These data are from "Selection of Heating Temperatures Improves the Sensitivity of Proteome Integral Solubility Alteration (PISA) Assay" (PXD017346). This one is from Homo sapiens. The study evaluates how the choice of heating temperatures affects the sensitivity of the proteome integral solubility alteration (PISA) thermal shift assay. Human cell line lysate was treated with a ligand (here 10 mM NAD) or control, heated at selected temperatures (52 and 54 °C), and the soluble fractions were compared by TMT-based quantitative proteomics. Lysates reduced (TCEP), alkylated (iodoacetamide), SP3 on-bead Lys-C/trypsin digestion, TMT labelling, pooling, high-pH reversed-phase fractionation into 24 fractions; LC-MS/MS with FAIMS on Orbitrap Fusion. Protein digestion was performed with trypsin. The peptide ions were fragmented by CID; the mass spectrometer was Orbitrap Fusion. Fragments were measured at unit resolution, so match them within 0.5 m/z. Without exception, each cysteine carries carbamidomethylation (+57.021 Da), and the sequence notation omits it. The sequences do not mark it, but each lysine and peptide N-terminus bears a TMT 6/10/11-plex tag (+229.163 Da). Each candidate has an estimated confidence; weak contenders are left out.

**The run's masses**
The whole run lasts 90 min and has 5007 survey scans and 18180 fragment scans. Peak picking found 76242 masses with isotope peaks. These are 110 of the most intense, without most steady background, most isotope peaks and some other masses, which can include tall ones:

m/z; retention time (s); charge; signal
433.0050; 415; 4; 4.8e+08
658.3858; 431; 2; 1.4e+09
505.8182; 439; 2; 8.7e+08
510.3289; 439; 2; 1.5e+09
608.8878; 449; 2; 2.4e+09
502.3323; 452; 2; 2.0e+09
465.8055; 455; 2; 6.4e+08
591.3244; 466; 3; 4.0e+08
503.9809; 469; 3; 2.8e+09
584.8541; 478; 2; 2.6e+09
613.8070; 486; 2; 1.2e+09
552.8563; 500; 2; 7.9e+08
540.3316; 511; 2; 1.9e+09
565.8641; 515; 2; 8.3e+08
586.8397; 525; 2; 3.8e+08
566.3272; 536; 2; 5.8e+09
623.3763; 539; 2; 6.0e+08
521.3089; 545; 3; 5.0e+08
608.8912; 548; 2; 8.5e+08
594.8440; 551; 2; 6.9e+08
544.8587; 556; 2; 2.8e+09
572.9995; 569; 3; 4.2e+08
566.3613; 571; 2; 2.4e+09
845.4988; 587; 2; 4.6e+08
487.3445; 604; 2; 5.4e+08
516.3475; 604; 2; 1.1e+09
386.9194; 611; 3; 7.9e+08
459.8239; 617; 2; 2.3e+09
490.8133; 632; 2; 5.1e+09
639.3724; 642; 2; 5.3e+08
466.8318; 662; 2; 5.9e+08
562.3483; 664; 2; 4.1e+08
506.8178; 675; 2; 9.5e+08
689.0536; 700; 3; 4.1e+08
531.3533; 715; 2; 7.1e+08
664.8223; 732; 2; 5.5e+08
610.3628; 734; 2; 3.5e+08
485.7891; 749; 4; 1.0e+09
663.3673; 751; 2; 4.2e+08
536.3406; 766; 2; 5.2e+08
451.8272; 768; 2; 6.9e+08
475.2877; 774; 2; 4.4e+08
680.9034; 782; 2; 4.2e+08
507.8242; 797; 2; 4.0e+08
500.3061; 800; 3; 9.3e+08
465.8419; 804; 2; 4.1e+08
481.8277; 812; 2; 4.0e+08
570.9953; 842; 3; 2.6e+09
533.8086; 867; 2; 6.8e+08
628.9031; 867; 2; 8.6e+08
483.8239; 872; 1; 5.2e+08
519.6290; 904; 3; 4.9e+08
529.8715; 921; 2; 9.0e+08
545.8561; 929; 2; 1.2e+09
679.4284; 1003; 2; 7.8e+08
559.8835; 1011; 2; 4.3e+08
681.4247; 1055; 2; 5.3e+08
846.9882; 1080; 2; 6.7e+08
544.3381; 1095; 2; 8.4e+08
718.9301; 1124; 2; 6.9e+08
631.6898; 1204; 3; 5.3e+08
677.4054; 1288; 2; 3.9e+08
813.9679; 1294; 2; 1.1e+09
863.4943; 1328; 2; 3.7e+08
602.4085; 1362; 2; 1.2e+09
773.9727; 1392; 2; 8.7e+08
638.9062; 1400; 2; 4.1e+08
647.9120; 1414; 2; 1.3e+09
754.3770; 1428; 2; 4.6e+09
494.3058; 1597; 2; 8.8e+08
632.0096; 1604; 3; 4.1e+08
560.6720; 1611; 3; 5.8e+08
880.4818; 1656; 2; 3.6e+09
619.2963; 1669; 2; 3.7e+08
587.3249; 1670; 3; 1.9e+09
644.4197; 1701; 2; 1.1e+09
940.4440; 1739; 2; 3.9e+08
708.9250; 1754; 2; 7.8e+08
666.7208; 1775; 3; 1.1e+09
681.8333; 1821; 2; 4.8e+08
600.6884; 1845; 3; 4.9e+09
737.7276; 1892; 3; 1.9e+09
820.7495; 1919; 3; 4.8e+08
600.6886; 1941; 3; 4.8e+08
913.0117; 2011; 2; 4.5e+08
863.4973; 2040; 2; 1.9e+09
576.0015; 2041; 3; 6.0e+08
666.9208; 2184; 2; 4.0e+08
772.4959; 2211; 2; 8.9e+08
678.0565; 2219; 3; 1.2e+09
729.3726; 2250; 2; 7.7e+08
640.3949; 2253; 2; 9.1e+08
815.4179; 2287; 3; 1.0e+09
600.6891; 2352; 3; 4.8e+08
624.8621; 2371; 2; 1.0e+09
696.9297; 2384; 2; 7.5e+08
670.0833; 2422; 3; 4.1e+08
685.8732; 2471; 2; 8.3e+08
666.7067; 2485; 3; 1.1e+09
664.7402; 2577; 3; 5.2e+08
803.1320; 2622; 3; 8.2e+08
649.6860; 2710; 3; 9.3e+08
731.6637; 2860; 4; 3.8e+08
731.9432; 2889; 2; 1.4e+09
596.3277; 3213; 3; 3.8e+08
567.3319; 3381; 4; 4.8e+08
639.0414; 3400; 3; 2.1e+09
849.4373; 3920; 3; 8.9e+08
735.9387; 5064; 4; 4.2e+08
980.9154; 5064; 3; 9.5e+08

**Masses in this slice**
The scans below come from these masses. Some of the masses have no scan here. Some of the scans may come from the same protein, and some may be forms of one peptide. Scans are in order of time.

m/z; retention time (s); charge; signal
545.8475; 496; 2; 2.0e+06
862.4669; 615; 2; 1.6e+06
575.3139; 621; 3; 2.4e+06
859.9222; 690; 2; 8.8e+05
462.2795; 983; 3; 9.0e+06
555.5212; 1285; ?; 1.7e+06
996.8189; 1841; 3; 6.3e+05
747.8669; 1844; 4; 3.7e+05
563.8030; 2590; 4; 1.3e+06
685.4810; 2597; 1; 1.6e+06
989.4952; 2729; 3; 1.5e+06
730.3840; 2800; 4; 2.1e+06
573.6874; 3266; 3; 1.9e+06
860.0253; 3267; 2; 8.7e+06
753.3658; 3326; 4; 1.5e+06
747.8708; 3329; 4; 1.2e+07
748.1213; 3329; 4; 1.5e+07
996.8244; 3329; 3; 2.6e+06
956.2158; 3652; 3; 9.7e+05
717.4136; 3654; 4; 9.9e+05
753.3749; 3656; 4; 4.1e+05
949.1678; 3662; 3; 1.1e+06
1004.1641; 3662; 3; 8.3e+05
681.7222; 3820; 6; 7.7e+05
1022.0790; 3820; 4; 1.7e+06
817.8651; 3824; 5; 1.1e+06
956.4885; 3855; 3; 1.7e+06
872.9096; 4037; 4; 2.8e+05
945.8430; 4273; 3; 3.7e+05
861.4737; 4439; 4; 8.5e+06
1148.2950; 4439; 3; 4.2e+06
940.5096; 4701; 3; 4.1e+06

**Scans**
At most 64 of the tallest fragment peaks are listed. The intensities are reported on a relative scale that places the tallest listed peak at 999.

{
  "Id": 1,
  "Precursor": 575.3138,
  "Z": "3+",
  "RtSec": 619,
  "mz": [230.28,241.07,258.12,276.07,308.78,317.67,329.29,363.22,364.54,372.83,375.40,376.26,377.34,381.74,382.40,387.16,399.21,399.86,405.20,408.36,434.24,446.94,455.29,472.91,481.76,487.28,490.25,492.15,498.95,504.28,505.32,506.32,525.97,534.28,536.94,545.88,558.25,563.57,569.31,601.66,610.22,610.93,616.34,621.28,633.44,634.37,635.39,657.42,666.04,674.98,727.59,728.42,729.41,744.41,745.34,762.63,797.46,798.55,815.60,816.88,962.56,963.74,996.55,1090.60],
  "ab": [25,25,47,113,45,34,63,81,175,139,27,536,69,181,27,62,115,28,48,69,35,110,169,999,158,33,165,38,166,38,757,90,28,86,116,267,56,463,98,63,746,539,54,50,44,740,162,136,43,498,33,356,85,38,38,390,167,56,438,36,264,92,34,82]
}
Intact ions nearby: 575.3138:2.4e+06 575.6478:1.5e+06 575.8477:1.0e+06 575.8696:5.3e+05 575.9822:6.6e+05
Call: AEQVASFQEEK
Certainty: 99%
Source protein: Catenin alpha-1 (CTNNA1, P35221)
Annotation: y3^2 (317.67), y1 (376.26), y1+i (377.34), y4^2 (381.74), b6-H2O^2 (399.21), b6^2 (408.36), y5^2 (455.29), b7-H2O^2 (472.91), b7^2 (481.76), y2-H2O (487.28), y6-NH3^2 or y6-H2O^2 (490.25), y6^2 (498.95), y2 (505.32), y2+i (506.32), y7^2 (534.28), b8-H2O^2 (536.94), b8^2 (545.88), b3 (558.25), precursor-H2O^3 (569.31), b9^2 (610.22), y3-H2O (616.34), y3 (634.37), y3+i (635.39), b4 (657.42), b10-H2O^2 (666.04), b10^2 (674.98), b5 (728.42), b5+i (729.41), y4-H2O (744.41), y4 (762.63), b6-H2O (797.46), b6-H2O+i (798.55), b6 (815.60), b7 (962.56), b7+i (963.74), y6 (996.55), b8 (1090.60)

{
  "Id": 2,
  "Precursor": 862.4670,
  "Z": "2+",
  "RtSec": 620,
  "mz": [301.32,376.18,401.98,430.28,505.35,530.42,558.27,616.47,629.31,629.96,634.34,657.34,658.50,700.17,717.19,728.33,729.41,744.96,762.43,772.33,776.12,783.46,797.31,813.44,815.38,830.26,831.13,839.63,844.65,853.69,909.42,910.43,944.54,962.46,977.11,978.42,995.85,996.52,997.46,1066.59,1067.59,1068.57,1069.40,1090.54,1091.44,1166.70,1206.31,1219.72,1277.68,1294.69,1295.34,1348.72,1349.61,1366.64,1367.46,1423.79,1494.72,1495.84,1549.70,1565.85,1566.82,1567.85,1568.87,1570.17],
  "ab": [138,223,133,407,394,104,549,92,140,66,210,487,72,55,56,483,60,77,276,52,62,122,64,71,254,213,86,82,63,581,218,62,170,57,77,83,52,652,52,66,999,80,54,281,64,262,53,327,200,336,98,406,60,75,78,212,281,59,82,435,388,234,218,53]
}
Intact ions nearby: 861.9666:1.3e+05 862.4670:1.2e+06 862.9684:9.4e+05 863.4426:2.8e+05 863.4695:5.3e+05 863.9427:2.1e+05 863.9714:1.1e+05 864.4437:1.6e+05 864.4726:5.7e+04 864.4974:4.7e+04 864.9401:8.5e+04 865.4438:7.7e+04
Same neutral mass as scan 1, at another charge and at about the same time. Recurring here: scan 1's b6, b7, b8, y1, y2, y3, y4 and y6.
Call: AEQVASFQEEK
Certainty: 99%
Source protein: Catenin alpha-1 (CTNNA1, P35221)
Annotation: b1 (301.32), y1 (376.18), b2 (430.28), y2 (505.35), a3 (530.42), b3 (558.27), a4 (629.31), y3 (634.34), b4 (657.34), b4+i (658.50), b5 (728.33), b5+i (729.41), y4 (762.43), b6-H2O (797.31), b6 (815.38), precursor-H2O^2 (853.69), y5 (909.42), y5+i (910.43), b7-H2O (944.54), b7 (962.46), y6-H2O (978.42), y6 (996.52), y6+i (997.46), y7 (1067.59), y7+i (1068.57), b8 (1090.54), b8+i (1091.44), y8 (1166.70), b9 (1219.72), y9-NH3 (1277.68), y9 (1294.69), b10 (1348.72), b10+i (1349.61), y10 (1423.79)

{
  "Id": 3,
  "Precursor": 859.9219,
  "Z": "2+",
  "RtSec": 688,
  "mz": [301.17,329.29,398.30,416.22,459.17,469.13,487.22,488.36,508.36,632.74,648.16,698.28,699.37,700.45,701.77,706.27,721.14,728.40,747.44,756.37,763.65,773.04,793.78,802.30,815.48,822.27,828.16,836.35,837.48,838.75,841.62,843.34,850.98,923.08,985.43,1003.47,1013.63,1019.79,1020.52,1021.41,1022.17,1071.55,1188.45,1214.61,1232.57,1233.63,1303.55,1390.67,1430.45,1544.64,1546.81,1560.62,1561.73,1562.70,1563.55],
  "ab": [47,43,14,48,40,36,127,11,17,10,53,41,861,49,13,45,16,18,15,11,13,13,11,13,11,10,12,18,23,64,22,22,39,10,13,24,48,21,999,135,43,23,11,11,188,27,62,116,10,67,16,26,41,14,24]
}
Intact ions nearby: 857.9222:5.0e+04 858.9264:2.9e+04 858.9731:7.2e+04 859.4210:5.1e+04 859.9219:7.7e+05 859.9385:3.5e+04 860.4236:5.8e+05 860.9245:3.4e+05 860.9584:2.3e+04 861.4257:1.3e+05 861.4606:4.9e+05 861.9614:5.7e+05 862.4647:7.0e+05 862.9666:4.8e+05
Call: VSAPDGPCPTGFER
Certainty: 99%
Source protein: Latent-transforming growth factor beta-binding protein 4 (LTBP4, Q8N2S1)
Annotation: a1 (301.17), b1 (329.29), b2 (416.22), a3 (459.17), b3-H2O (469.13), b3 (487.22), b3+i (488.36), b5 (699.37), b5+i (700.45), y6 (706.27), precursor-H2O^2 (850.98), y9-NH3 (1003.47), b8 (1013.63), y9 (1020.52), y9+i (1021.41), y11 (1232.57), y11+i (1233.63), y12 (1303.55), y13 (1390.67), b13 (1544.64)

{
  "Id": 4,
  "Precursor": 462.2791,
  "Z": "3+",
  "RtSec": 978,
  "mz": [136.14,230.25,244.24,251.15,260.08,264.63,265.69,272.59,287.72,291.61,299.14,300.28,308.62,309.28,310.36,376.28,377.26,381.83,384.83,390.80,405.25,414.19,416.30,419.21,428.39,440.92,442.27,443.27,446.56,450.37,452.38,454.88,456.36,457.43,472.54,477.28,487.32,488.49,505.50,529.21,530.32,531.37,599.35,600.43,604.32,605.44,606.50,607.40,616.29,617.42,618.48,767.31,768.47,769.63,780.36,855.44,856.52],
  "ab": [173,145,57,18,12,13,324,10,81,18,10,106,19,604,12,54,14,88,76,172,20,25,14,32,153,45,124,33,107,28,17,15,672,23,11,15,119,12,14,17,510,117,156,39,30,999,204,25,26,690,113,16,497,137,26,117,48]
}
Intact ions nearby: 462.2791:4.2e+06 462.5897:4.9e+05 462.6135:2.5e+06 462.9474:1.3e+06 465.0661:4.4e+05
Call: VLYYSAT(-h2o)K
Certainty: 85%
Next best: another sequence or form - 15%
Source protein: DNA (cytosine-5)-methyltransferase 1 (DNMT1, P26358)
Annotation: Imm-Y (136.14), y2^2 (230.25), y3^2 (265.69), y4-H2O^2 (300.28), y4^2 (309.28), y1 (376.28), y1+i (377.26), y5-H2O^2 (381.83), b4^2 (384.83), y5^2 (390.80), b5-H2O^2 (419.21), b5^2 (428.39), b2 or y2-NH3 (442.27), precursor-H2O^3 (456.36), y3 (530.32), y3+i (531.37), y4-H2O (599.35), y4-H2O+i (600.43), b3 (605.44), b3+i (606.50), y4 (617.42), y4+i (618.48), b4 (768.47), b4+i (769.63), y5 (780.36), b5 (855.44), b5+i (856.52)

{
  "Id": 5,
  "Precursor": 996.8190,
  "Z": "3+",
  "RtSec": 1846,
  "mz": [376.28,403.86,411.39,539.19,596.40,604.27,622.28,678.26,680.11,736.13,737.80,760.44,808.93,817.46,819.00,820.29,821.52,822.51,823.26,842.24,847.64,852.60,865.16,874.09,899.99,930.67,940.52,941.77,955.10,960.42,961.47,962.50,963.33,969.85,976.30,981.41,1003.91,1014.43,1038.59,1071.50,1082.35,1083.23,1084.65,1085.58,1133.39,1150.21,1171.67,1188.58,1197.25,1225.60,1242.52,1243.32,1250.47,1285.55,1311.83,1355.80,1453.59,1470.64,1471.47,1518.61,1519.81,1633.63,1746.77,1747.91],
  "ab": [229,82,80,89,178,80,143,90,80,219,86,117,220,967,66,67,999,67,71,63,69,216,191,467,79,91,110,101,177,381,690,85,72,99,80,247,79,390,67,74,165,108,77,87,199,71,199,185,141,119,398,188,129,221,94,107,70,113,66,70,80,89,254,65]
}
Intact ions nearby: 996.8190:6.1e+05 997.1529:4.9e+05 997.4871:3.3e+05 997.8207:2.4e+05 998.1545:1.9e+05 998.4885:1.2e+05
Call: GALCDTNPLNGQYICTCPQGYK
Certainty: 99%
Source protein: Neurogenic locus notch homolog protein 2 (NOTCH2, Q04721)
Annotation: y1 (376.28), y5^2 (411.39), y2 (539.19), y3 (596.40), y9^2 (678.26), b12^2 (736.13), b13^2 (817.46), y5 (821.52), y5+i (822.51), b6 (847.64), y12^2 (852.60), b14-H2O^2 (865.16), b14^2 (874.09), b7 (961.47), b7+i (962.50), y6 (981.41), y15^2 (1014.43), y16^2 (1071.50), y7 (1082.35), y7+i (1083.23), b17^2 (1084.65), b18^2 (1133.39), b9 (1171.67), b19^2 (1197.25), b20^2 or y8-NH3 (1225.60), y8 (1242.52), b10 (1285.55), y9 (1355.80), b12-NH3 (1453.59), b12 (1470.64), b12+i (1471.47), y10 (1518.61), b13 (1633.63), b14 (1746.77), b14+i (1747.91)

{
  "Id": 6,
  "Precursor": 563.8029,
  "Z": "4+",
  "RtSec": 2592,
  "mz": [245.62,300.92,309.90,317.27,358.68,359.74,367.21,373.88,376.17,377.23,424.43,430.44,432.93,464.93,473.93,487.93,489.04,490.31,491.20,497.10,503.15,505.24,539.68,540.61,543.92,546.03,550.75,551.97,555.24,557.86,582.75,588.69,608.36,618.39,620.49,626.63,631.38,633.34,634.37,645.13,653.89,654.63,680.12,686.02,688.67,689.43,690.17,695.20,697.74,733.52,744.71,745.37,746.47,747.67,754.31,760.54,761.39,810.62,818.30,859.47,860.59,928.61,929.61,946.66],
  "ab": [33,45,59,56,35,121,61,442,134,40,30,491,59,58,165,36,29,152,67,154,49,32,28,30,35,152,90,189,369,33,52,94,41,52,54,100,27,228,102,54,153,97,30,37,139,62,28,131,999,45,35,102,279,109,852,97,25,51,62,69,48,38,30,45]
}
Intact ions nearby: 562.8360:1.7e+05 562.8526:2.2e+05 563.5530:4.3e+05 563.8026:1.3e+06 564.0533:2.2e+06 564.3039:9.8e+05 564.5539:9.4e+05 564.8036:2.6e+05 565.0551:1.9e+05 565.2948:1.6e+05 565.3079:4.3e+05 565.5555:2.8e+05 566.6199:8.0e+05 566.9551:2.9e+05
Call: FQQILSWQQMDQNK
Certainty: 99%
Source protein: E3 ubiquitin-protein ligase LRSAM1 (LRSAM1, Q6UWE0)
Annotation: b4^2 (373.88), y1 (376.17), b5^2 (430.44), b6^2 (473.93), y2 (490.31), y2+i (491.20), b2 (505.24), y7-H2O^2 (551.97), y3 (618.39), b3 (633.34), b3+i (634.37), y8^2 (653.89), b9^2 (695.20), y9^2 (697.74), y4 (733.52), b4 (746.47), b4+i (747.67), y10^2 (754.31), b10^2 (760.54), y11^2 (810.62), b5 (859.47), b5+i (860.59), b6-H2O (928.61), b6 (946.66)

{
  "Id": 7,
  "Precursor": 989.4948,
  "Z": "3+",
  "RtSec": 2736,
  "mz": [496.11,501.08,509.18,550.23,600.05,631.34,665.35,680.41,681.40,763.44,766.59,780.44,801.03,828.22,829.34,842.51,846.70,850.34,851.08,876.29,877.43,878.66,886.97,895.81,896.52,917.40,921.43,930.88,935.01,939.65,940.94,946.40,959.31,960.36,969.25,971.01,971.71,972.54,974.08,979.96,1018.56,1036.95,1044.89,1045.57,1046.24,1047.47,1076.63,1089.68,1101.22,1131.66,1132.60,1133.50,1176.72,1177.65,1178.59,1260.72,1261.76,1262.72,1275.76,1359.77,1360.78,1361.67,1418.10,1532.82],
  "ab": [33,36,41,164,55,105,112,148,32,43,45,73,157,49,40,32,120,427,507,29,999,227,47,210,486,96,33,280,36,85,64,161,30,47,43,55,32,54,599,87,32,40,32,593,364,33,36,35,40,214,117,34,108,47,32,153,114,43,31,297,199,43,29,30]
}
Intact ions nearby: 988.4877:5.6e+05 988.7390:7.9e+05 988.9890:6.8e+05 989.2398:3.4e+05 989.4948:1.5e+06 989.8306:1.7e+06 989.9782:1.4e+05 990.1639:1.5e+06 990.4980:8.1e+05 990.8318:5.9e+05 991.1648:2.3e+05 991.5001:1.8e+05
Call: VCIDAETLEVGDCVSVIPDDSSK
Certainty: 99%
Source protein: DNA (cytosine-5)-methyltransferase 1 (DNMT1, P26358)
Annotation: y3 (550.23), y4 (665.35), b10^2 (680.41), y5-NH3 (763.44), b12^2 (766.59), y5 (780.44), b13^2 (846.70), y6 (877.43), b14-H2O^2 (886.97), b14^2 (895.81), b6 (917.40), b15^2 (939.65), y7-H2O (972.54), b16-H2O^2 (979.96), b7 (1018.56), b17^2 (1045.57), y8 (1089.68), b8 (1131.66), b8+i (1132.60), y9 (1176.72), y9+i (1177.65), b9 (1260.72), b9+i (1261.76), y10 (1275.76), b10 (1359.77), b10+i (1360.78)

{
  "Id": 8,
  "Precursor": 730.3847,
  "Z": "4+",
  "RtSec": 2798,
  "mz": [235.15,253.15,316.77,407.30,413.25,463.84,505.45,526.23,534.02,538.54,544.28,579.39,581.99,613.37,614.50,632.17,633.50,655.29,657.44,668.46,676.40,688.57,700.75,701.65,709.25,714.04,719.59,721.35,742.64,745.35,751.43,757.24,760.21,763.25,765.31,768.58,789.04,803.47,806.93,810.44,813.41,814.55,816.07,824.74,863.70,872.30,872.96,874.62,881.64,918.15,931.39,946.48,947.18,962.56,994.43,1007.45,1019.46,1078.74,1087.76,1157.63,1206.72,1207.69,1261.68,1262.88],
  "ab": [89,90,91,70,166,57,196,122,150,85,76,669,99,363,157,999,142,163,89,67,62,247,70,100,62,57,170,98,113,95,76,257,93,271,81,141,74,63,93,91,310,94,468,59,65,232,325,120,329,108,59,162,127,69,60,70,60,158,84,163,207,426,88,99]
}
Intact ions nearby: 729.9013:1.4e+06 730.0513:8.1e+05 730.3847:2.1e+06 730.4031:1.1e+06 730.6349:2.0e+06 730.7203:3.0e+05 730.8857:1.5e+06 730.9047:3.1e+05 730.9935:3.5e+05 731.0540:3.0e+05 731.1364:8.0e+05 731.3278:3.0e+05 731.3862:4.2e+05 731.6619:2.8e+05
Call: NVLVIGTTGSQTTFLPEGELPECAR
Certainty: 99%
Source protein: Protein DDI1 homolog 2 (DDI2, Q5TDH0)
Annotation: y5^2 (316.77), b7^2 (463.84), y10^2 (579.39), y5 (632.17), b4 (655.29), y12^2 (709.25), b13-H2O^2 (742.64), y6 (745.35), y13^2 (760.21), b5 (768.58), y14^2 (810.44), b14-H2O^2 (816.07), y15^2 or y7 (874.62), b15^2 (881.64), y16^2 (918.15), y8 (931.39), y17^2 (946.48), b17^2 (994.43), b19-H2O^2 (1078.74), b19^2 (1087.76), y10 (1157.63)

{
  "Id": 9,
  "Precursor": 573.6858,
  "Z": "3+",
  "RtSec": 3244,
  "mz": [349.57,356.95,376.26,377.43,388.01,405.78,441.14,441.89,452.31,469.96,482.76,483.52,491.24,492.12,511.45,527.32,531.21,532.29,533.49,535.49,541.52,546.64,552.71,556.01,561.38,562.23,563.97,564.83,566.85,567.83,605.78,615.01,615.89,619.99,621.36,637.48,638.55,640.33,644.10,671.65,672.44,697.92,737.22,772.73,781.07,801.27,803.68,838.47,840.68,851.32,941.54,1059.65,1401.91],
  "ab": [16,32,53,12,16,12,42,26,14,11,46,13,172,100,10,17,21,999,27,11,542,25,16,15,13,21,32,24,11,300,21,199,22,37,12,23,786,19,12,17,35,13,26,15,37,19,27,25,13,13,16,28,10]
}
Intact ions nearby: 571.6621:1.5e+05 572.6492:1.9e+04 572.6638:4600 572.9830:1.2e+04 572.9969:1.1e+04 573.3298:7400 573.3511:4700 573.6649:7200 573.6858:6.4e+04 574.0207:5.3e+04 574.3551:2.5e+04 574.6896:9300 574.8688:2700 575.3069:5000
Call: ASLPVIATVFDK
Certainty: 99%
Source protein: Regulator of MON1-CCZ1 complex (RMC1, Q96DM3)
Annotation: y1 (376.26), y1+i (377.43), b7^2 (441.14), b8-H2O^2 (482.76), y2 (491.24), b9-H2O^2 (532.29), b9^2 (541.52), precursor-H2O^3 (567.83), b10-H2O^2 (605.78), b10^2 (615.01), y3 (638.55), b11^2 (672.44), y5 (838.47)

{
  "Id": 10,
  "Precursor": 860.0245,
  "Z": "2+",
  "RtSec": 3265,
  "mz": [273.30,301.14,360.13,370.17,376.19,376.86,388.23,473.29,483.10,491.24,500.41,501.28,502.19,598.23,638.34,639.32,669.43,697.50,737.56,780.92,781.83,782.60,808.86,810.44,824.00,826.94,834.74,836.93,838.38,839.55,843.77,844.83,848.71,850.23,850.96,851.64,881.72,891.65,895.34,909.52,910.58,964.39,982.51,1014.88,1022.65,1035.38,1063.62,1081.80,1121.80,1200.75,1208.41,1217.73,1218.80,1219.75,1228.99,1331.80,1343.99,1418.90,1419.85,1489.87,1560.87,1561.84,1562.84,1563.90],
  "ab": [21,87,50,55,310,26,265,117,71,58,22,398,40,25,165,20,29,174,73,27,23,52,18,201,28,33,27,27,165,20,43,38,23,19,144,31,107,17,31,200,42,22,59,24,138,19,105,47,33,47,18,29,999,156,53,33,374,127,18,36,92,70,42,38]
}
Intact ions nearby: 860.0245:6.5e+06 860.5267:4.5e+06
Same neutral mass as scan 9, in a different charge state and at about the same time. Recurring here: that scan's y1, y2, y3 and y5.
Call: ASLPVIATVFDK
Certainty: 99%
Source protein: Regulator of MON1-CCZ1 complex (RMC1, Q96DM3)
Annotation: a1 (273.30), b1 (301.14), a2 (360.13), b2-H2O (370.17), y1 (376.19), b2 (388.23), a3 or y2-H2O (473.29), y2 (491.24), b3 (501.28), b3+i (502.19), b4 (598.23), y3 (638.34), y3+i (639.32), a5 (669.43), b5 (697.50), y4 (737.56), a6 (782.60), b6 (810.44), y5 (838.38), y5+i (839.55), precursor-H2O^2 (850.96), b7 (881.72), y6-H2O (891.65), y6 (909.52), y6+i (910.58), b8 (982.51), y7 (1022.65), b9-H2O (1063.62), b9 (1081.80), y8 (1121.80), y9 (1218.80), y9+i (1219.75), b10 (1228.99), y10 (1331.80), b11 (1343.99), y11 (1418.90), y11+i (1419.85)

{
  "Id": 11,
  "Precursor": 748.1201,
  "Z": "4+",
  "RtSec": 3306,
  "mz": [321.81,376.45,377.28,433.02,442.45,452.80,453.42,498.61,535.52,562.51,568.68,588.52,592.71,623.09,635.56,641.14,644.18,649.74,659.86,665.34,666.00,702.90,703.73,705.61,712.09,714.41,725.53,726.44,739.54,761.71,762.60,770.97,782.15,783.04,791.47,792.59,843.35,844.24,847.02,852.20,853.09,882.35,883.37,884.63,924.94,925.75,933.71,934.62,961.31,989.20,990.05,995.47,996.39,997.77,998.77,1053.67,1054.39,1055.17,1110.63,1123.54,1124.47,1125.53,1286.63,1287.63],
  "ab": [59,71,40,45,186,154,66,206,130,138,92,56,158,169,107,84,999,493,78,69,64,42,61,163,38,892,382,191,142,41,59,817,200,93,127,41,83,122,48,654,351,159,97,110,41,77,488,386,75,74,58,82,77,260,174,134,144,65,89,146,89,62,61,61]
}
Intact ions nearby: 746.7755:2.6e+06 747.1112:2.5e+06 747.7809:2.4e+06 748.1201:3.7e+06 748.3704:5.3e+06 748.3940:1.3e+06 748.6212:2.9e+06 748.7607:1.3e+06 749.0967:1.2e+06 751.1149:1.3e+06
Call: EFESCIQYYLENN(deam)WLQHEK
Certainty: 60%
Next best: EFESCIQYYLEN(deam)NWLQHEK - 30%
Source protein: Small ribosomal subunit protein mS29 (DAP3, P51398)
Annotation under the best match: y3^2 (321.81), y1 (376.45), y5^2 (442.45), y6^2 (535.52), y11^3 (568.68), y12^3 (623.09), y8^2 (649.74), y9^2 (714.41), b9^2 (725.53), y10^2 (770.97), b10^2 (782.15), y11^2 (852.20), b5 (882.35), y12-H2O^2 (924.94), y12^2 (933.71), b6 (995.47), y14^2 or b14^2 (1054.39), b15^2 (1110.63), b7 (1123.54), b7+i (1124.47), b8 (1286.63), b8+i (1287.63)

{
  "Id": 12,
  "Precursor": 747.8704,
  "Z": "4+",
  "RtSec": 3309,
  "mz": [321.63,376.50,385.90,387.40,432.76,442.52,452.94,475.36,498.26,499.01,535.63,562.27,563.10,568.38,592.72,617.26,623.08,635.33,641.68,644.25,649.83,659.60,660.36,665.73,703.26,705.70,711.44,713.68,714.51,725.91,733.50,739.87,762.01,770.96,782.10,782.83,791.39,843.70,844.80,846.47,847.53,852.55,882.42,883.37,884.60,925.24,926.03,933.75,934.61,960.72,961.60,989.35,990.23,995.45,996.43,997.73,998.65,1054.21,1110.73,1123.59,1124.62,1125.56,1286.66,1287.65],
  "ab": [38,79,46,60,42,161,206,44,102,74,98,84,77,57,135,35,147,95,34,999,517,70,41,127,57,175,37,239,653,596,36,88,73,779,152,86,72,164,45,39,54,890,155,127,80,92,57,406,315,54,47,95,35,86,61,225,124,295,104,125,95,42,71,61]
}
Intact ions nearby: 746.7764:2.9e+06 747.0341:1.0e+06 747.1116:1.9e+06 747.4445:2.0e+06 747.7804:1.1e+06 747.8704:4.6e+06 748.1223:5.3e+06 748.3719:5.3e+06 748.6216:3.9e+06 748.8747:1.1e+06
Call: EFESCIQYYLENNWLQHEK
Certainty: 99%
Source protein: Small ribosomal subunit protein mS29 (DAP3, P51398)
Annotation: y1 (376.50), y4^2 (385.90), y5^2 (442.52), b6^2 (498.26), y6^2 (535.63), b3 (635.33), y8^2 (649.83), y13^3 (665.73), y14^3 (703.26), b10^2 (782.10), b11^2 (846.47), b5 (882.42), y12^2 (933.75), b13^2 (960.72), b6 (995.45), b6+i (996.43), y13^2 (997.73), y14^2 (1054.21), b7 (1123.59), b7+i (1124.62), b8 (1286.66), b8+i (1287.65)

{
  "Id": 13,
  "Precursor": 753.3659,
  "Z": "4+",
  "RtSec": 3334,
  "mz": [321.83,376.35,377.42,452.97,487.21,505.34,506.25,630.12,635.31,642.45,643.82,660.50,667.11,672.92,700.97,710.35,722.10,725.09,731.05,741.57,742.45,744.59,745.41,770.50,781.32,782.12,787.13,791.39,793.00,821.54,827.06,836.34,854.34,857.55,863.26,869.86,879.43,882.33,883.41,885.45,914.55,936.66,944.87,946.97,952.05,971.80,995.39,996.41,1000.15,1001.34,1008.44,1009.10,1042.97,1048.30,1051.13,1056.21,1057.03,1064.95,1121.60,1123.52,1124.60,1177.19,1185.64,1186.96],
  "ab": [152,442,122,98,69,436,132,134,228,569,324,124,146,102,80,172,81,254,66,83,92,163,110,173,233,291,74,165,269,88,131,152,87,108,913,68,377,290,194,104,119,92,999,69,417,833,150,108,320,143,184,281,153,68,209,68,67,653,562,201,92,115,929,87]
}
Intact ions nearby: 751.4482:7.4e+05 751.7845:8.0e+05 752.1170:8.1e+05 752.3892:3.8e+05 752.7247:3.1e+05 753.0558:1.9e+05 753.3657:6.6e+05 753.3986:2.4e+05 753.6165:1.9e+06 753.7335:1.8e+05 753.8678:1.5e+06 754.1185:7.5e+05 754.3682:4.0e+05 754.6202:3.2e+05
Call: unknown

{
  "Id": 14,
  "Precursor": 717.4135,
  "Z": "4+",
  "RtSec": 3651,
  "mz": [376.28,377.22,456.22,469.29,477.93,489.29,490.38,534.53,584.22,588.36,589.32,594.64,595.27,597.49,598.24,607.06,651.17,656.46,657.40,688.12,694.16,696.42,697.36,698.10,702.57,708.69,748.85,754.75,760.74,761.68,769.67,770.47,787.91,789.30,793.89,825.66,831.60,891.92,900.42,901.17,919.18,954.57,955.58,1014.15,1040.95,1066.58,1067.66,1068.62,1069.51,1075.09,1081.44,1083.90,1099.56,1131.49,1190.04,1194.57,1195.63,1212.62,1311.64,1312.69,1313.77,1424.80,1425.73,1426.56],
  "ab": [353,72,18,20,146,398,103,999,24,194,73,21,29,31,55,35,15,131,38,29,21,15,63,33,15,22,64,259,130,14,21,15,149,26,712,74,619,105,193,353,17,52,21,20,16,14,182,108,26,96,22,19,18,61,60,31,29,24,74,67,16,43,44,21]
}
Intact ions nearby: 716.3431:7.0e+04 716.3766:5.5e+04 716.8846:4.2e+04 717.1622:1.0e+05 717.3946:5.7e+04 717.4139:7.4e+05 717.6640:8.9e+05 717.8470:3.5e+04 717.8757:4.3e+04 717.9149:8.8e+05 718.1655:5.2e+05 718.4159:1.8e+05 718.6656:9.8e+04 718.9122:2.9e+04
Call: LLQQQNLPQTGEQELESLVLK
Certainty: 99%
Source protein: Phosphatidylinositol 3,4,5-trisphosphate 5-phosphatase 2 (INPPL1, O15357)
Annotation: y1 (376.28), y1+i (377.22), b6^2 (477.93), y2 (489.29), y2+i (490.38), b7^2 (534.53), b3 (584.22), y3 (588.36), y3+i (589.32), b10^2 (697.36), y12^2 (787.91), y14-NH3^2 or y14-H2O^2 (891.92), y14^2 or y6-NH3 (900.42), b6 (954.57), b6+i (955.58), b7 (1067.66), b7+i (1068.62)

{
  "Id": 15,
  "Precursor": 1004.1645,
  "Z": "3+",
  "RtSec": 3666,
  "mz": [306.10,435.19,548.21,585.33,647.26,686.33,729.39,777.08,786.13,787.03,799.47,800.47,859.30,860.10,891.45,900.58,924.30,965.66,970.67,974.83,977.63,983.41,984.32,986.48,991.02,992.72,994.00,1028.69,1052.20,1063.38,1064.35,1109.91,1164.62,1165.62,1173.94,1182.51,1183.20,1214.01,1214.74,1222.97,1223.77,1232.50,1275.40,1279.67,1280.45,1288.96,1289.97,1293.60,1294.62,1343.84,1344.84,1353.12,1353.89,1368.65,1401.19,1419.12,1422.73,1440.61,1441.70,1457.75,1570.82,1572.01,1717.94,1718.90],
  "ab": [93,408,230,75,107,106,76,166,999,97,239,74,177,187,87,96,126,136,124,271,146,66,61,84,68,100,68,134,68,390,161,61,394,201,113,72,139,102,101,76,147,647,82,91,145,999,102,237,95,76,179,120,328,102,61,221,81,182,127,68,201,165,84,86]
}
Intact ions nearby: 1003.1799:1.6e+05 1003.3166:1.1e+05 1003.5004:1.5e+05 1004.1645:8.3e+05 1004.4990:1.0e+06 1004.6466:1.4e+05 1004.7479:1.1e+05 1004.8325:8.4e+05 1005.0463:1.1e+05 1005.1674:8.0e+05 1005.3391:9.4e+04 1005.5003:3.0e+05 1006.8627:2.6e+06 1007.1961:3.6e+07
Call: ELLTLTQGEENLFETGDDEVIEMR
Certainty: 99%
Source protein: NEDD4-binding protein 1 (N4BP1, O75113)
Annotation: y2 (306.10), y3 (435.19), y4 (548.21), b3 (585.33), y5 or y11^2 (647.26), b4 (686.33), b11^2 (729.39), b12-H2O^2 or y13^2 (777.08), b12^2 (786.13), b5 (799.47), b5+i (800.47), b13^2 (859.30), y7 (891.45), b6 (900.58), b14^2 (924.30), b15-H2O^2 (965.66), b15^2 (974.83), b16-H2O^2 (994.00), b7 (1028.69), y9 (1063.38), y9+i (1064.35), y10 (1164.62), y10+i (1165.62), b19^2 (1182.51), y21^2 (1214.01), b9 (1214.74), b20-H2O^2 (1222.97), b20^2 (1232.50), b21-H2O^2 (1279.67), b21^2 (1288.96), y11 (1293.60), y11+i (1294.62), b10 (1343.84), b22^2 (1353.12), b23^2 (1419.12), y12 (1440.61), y12+i (1441.70), b11 (1457.75), b12 (1570.82), b12+i (1572.01), b13 (1717.94), b13+i (1718.90)

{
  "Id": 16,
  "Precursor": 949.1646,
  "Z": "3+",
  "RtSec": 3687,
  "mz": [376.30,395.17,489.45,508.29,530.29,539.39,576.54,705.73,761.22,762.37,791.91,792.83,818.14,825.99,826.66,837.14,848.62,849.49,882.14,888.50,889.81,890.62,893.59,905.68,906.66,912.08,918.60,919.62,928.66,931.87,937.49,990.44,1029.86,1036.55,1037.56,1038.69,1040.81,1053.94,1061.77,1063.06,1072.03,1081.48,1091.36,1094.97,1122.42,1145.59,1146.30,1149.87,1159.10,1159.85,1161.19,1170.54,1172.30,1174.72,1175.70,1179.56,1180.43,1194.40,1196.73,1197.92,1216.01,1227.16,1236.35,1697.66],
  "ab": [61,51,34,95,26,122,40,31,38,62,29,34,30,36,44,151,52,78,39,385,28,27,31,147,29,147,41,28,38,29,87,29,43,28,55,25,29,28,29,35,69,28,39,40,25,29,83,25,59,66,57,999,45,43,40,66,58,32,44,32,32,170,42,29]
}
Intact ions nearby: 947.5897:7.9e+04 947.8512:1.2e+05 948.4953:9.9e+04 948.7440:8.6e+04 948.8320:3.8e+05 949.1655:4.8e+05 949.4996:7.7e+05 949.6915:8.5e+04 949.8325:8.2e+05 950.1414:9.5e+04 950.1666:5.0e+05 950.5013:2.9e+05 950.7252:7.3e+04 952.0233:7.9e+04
Call: unassigned

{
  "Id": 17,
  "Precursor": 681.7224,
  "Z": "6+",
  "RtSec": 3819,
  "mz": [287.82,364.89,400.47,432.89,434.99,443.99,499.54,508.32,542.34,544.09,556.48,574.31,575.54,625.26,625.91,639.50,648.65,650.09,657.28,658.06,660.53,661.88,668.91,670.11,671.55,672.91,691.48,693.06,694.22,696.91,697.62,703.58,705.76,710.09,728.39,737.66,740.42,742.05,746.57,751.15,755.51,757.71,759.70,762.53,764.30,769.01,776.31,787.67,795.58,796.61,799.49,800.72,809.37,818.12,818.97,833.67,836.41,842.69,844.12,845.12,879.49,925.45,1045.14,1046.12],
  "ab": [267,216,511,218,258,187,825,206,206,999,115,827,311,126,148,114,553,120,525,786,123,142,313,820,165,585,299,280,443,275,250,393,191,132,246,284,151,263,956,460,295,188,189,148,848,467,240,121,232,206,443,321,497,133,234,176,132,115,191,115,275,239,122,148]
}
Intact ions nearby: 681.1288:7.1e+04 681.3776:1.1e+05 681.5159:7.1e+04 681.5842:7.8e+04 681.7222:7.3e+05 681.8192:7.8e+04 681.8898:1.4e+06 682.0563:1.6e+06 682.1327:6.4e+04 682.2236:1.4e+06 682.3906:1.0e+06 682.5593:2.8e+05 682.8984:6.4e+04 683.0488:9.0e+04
Call: LAGAWASEAYSPQGLKPVVSTEAPPIIFATPTK
Certainty: 90%
Source protein: Cytochrome c oxidase subunit 7A2-like, mitochondrial (COX7A2L, O14548)
Annotation: y3^2 (287.82), b4 (542.34), y3-H2O (556.48), y3 (574.31), y11^2 (693.06), b5 (728.39), y5 (746.57), y12^2 (757.71), b6 (799.49), b16^2 (1045.14)

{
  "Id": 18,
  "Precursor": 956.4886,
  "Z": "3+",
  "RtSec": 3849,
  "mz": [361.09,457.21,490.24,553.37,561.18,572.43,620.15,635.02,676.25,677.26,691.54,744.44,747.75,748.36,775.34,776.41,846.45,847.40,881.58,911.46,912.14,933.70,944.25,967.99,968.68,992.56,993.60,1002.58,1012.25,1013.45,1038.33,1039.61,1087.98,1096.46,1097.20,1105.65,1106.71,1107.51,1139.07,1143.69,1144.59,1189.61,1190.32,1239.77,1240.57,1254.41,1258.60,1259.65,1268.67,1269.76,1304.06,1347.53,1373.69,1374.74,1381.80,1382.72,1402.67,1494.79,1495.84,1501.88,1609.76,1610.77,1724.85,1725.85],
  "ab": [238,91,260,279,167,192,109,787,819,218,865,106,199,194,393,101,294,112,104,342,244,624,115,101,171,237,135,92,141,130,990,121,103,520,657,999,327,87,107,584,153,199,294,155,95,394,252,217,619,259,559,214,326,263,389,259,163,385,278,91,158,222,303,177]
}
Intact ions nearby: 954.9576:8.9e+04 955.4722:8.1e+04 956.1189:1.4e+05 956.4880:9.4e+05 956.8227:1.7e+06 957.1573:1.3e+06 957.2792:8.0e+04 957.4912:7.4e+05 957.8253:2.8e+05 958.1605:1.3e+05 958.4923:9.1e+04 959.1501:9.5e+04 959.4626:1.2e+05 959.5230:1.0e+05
Call: AVYQDADIYLLDDPLSAVDAEVSR
Certainty: 99%
Source protein: ATP-binding cassette sub-family C member 4 (ABCC4, O15439)
Annotation: y3 (361.09), y4 (490.24), y5 (561.18), y11^2 (572.43), b9^2 (635.02), y6 (676.25), y6+i (677.26), b4 (691.54), y7 (775.34), y7+i (776.41), y8 (846.45), y8+i (847.40), b14^2 (911.46), y9 (933.70), b15^2 (967.99), b7 (992.56), b7+i (993.60), b16-H2O^2 (1002.58), b17-H2O^2 (1038.33), b18^2 (1096.46), b8 (1105.65), b8+i (1106.71), y11 (1143.69), y11+i (1144.59), b20^2 (1189.61), b21^2 (1254.41), y12 (1258.60), y12+i (1259.65), b9 (1268.67), b9+i (1269.76), b22^2 (1304.06), b23^2 (1347.53), y13 (1373.69), y13+i (1374.74), b10 (1381.80), b10+i (1382.72), b11 (1494.79), b11+i (1495.84), b12 (1609.76), b13 (1724.85), b13+i (1725.85)

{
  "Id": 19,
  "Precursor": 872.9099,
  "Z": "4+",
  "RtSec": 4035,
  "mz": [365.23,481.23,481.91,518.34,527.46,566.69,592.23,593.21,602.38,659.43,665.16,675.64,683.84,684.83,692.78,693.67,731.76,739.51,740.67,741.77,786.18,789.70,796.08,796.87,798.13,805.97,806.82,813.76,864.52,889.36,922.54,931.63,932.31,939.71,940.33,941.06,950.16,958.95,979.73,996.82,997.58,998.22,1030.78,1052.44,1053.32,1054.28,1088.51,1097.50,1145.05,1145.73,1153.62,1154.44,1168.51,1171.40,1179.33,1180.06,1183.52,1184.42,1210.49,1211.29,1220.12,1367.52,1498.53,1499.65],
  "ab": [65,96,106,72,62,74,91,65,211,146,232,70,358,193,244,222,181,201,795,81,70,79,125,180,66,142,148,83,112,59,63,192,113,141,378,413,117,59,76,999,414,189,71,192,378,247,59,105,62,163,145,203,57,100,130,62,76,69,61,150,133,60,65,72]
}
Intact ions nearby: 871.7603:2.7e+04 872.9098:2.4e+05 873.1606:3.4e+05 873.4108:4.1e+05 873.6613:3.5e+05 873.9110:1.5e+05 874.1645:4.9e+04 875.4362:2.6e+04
Call: NLGNTCYMNSILQCLCNAPHLADYFNR
Certainty: 99%
Source protein: Ubiquitin carboxyl-terminal hydrolase 8 (USP8, P40818)
Annotation: y8^2 (518.34), y9^2 (566.69), y10^2 (602.38), y11^2 (659.43), y12^2 (739.51), y13^2 (796.08), b12^2 (805.97), b6 (889.36), y15^2 (940.33), b14-H2O^2 (941.06), b14^2 (950.16), y16^2 (996.82), b7 (1052.44), y17^2 (1053.32), y19^2 (1153.62), b18^2 (1179.33), b8 (1183.52), b8+i (1184.42), b10-NH3 (1367.52)

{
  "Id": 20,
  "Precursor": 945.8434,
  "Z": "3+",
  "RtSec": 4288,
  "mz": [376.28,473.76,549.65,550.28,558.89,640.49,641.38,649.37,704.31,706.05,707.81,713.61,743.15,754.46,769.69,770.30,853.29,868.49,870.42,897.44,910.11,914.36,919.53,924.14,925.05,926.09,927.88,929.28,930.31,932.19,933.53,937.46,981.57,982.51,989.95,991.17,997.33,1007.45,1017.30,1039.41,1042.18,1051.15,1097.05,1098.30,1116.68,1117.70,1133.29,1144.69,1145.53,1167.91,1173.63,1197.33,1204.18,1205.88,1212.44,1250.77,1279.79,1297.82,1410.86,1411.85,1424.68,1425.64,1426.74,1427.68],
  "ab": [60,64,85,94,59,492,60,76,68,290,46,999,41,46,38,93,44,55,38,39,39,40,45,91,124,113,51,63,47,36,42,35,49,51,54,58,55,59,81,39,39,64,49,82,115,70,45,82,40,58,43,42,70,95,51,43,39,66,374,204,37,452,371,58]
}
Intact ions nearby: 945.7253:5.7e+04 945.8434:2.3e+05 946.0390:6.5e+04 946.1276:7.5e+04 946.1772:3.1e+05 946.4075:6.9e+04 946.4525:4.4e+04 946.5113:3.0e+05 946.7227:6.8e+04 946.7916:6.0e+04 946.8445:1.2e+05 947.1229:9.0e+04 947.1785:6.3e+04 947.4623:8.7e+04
Call: ILTFLESTYIPPSYISEM(ox)EK
Certainty: 90%
Source protein: Nuclear pore membrane glycoprotein 210 (NUP210, Q8TEM1)
Annotation: y1 (376.28), b10^2 (706.05), y10^2 (713.61), b11^2 (754.46), y11^2 (770.30), y5 (868.49), y6 (981.57), b8-H2O (1116.68), b8-H2O+i (1117.70), y7 (1144.69), y7+i (1145.53), b9-H2O (1279.79), b9 (1297.82), b10 (1410.86), b10+i (1411.85), y10 (1425.64), y10+i (1426.74)

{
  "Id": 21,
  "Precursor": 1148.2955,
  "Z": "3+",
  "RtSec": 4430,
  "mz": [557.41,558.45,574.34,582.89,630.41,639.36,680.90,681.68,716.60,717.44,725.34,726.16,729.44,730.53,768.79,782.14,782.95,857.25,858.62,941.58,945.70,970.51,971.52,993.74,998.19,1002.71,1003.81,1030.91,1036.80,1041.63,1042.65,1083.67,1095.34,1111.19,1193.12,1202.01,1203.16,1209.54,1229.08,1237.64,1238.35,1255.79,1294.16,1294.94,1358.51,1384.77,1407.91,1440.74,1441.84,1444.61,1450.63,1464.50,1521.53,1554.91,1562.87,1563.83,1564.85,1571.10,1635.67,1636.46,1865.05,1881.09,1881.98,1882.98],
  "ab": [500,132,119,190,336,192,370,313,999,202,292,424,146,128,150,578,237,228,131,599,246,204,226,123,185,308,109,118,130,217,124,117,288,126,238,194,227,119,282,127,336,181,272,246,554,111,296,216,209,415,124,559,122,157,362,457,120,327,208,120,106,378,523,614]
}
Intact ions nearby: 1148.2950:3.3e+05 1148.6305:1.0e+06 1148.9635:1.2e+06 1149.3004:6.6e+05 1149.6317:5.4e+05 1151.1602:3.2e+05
Call: VLDLHDNQLTALPDDLGQLTALQVLNVER
Certainty: 99%
Source protein: E3 ubiquitin-protein ligase LRSAM1 (LRSAM1, Q6UWE0)
Annotation: b3 (557.41), b3+i (558.45), b8^2 (582.89), y5 (630.41), b9^2 (639.36), b11^2 (725.34), y6 (729.44), b12^2 (782.14), b15^2 (945.70), y8 (970.51), b17^2 (1030.91), b7 (1036.80), y9 (1041.63), y9+i (1042.65), y20^2 (1083.67), b20^2 (1202.01), b21^2 or y11-H2O (1237.64), y11 (1255.79), b22^2 (1294.16), y13 (1440.74), y13+i (1441.84), b12 (1562.87), y17 (1881.09), y17+i (1881.98)

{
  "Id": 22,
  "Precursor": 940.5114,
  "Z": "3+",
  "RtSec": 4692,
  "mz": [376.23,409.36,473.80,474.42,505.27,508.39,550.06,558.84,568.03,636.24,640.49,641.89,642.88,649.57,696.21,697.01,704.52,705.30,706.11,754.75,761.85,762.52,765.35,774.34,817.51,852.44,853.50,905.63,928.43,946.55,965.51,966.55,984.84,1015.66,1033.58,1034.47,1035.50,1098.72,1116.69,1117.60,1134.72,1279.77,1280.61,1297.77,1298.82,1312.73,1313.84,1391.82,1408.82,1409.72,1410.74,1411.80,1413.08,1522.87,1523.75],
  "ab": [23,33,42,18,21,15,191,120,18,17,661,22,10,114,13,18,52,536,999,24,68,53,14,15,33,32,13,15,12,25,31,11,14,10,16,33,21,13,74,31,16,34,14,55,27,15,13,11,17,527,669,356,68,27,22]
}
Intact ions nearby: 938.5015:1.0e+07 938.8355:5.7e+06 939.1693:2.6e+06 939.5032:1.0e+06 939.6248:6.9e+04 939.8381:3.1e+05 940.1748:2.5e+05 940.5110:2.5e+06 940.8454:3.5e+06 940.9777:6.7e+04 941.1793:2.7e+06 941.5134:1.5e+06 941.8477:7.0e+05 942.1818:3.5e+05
Relative to scan 20, the neutral mass is about 16.00 Da lighter. Recurring here: that scan's b9, b10, b10^2 and y1. Moved by the same mass, divided by the ion's charge: that scan's y5 to 852.44, y6 to 965.51, y10 to 1409.72, y10^2 to 705.30, y11^2 to 761.85.
Call: ILTFLESTYIPPSYISEMEK
Certainty: 99%
Source protein: Nuclear pore membrane glycoprotein 210 (NUP210, Q8TEM1)
Annotation: y1 (376.23), b5^2 (409.36), b6^2 (473.80), y2 (505.27), b8-H2O^2 (558.84), b9^2 (649.57), b4 (704.52), y10^2 (705.30), b10^2 (706.11), y11^2 (761.85), b5 (817.51), y5 (852.44), y5+i (853.50), b6 (946.55), y6 (965.51), y6+i (966.55), b7 (1033.58), b8-H2O (1116.69), b8-H2O+i (1117.60), b9-H2O (1279.77), b9-H2O+i (1280.61), b9 (1297.77), b9+i (1298.82), y10 (1409.72), b10 (1410.74), b10+i (1411.80), y11 (1522.87), y11+i (1523.75)

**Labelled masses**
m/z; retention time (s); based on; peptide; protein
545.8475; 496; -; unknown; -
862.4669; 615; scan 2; AEQVASFQEEK; CTNNA1
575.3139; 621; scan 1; AEQVASFQEEK; CTNNA1
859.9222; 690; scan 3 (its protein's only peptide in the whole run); VSAPDGPCPTGFER; LTBP4 (rests on one peptide)
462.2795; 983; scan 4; VLYYSAT(-h2o)K; DNMT1
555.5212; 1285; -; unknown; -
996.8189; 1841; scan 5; GALCDTNPLNGQYICTCPQGYK; NOTCH2
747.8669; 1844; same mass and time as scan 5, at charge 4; GALCDTNPLNGQYICTCPQGYK; NOTCH2
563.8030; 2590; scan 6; FQQILSWQQMDQNK; LRSAM1
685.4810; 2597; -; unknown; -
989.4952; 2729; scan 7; VCIDAETLEVGDCVSVIPDDSSK; DNMT1
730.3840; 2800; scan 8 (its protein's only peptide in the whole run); NVLVIGTTGSQTTFLPEGELPECAR; DDI2 (rests on one peptide)
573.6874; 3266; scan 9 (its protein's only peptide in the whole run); ASLPVIATVFDK; RMC1 (rests on one peptide)
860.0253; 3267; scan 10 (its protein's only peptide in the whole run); ASLPVIATVFDK; RMC1 (rests on one peptide)
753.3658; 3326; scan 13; unknown; -
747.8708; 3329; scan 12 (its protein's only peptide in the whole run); EFESCIQYYLENNWLQHEK; DAP3 (rests on one peptide)
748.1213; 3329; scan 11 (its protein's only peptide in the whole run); EFESCIQYYLENN(deam)WLQHEK (site uncertain); DAP3 (rests on one peptide)
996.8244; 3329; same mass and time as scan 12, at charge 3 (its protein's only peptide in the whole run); EFESCIQYYLENNWLQHEK; DAP3 (rests on one peptide)
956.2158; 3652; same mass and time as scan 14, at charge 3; LLQQQNLPQTGEQELESLVLK; INPPL1
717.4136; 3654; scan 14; LLQQQNLPQTGEQELESLVLK; INPPL1
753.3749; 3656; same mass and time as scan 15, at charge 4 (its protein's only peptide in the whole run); ELLTLTQGEENLFETGDDEVIEMR; N4BP1 (rests on one peptide)
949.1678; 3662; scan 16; unknown; -
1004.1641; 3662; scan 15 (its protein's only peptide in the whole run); ELLTLTQGEENLFETGDDEVIEMR; N4BP1 (rests on one peptide)
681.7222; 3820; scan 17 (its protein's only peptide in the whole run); LAGAWASEAYSPQGLKPVVSTEAPPIIFATPTK; COX7A2L (rests on one peptide)
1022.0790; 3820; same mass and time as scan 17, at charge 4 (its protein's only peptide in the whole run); LAGAWASEAYSPQGLKPVVSTEAPPIIFATPTK; COX7A2L (rests on one peptide)
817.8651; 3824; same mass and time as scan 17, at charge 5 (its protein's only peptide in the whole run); LAGAWASEAYSPQGLKPVVSTEAPPIIFATPTK; COX7A2L (rests on one peptide)
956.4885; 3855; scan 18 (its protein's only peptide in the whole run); AVYQDADIYLLDDPLSAVDAEVSR; ABCC4 (rests on one peptide)
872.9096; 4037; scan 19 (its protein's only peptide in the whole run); NLGNTCYMNSILQCLCNAPHLADYFNR; USP8 (rests on one peptide)
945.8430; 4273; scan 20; ILTFLESTYIPPSYISEM(ox)EK; NUP210
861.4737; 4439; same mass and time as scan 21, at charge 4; VLDLHDNQLTALPDDLGQLTALQVLNVER; LRSAM1
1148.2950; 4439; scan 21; VLDLHDNQLTALPDDLGQLTALQVLNVER; LRSAM1
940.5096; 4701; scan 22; ILTFLESTYIPPSYISEMEK; NUP210

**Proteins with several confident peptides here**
- Scans 4 and 7: 2 peptides of DNA (cytosine-5)-methyltransferase 1 (DNMT1, P26358). These scans cover residues 750-772 and 921-928 of its 1616 residues.
- Scans 6 and 21: 2 peptides of E3 ubiquitin-protein ligase LRSAM1 (LRSAM1, Q6UWE0). These scans cover residues 85-113 and 428-441 of its 723 residues.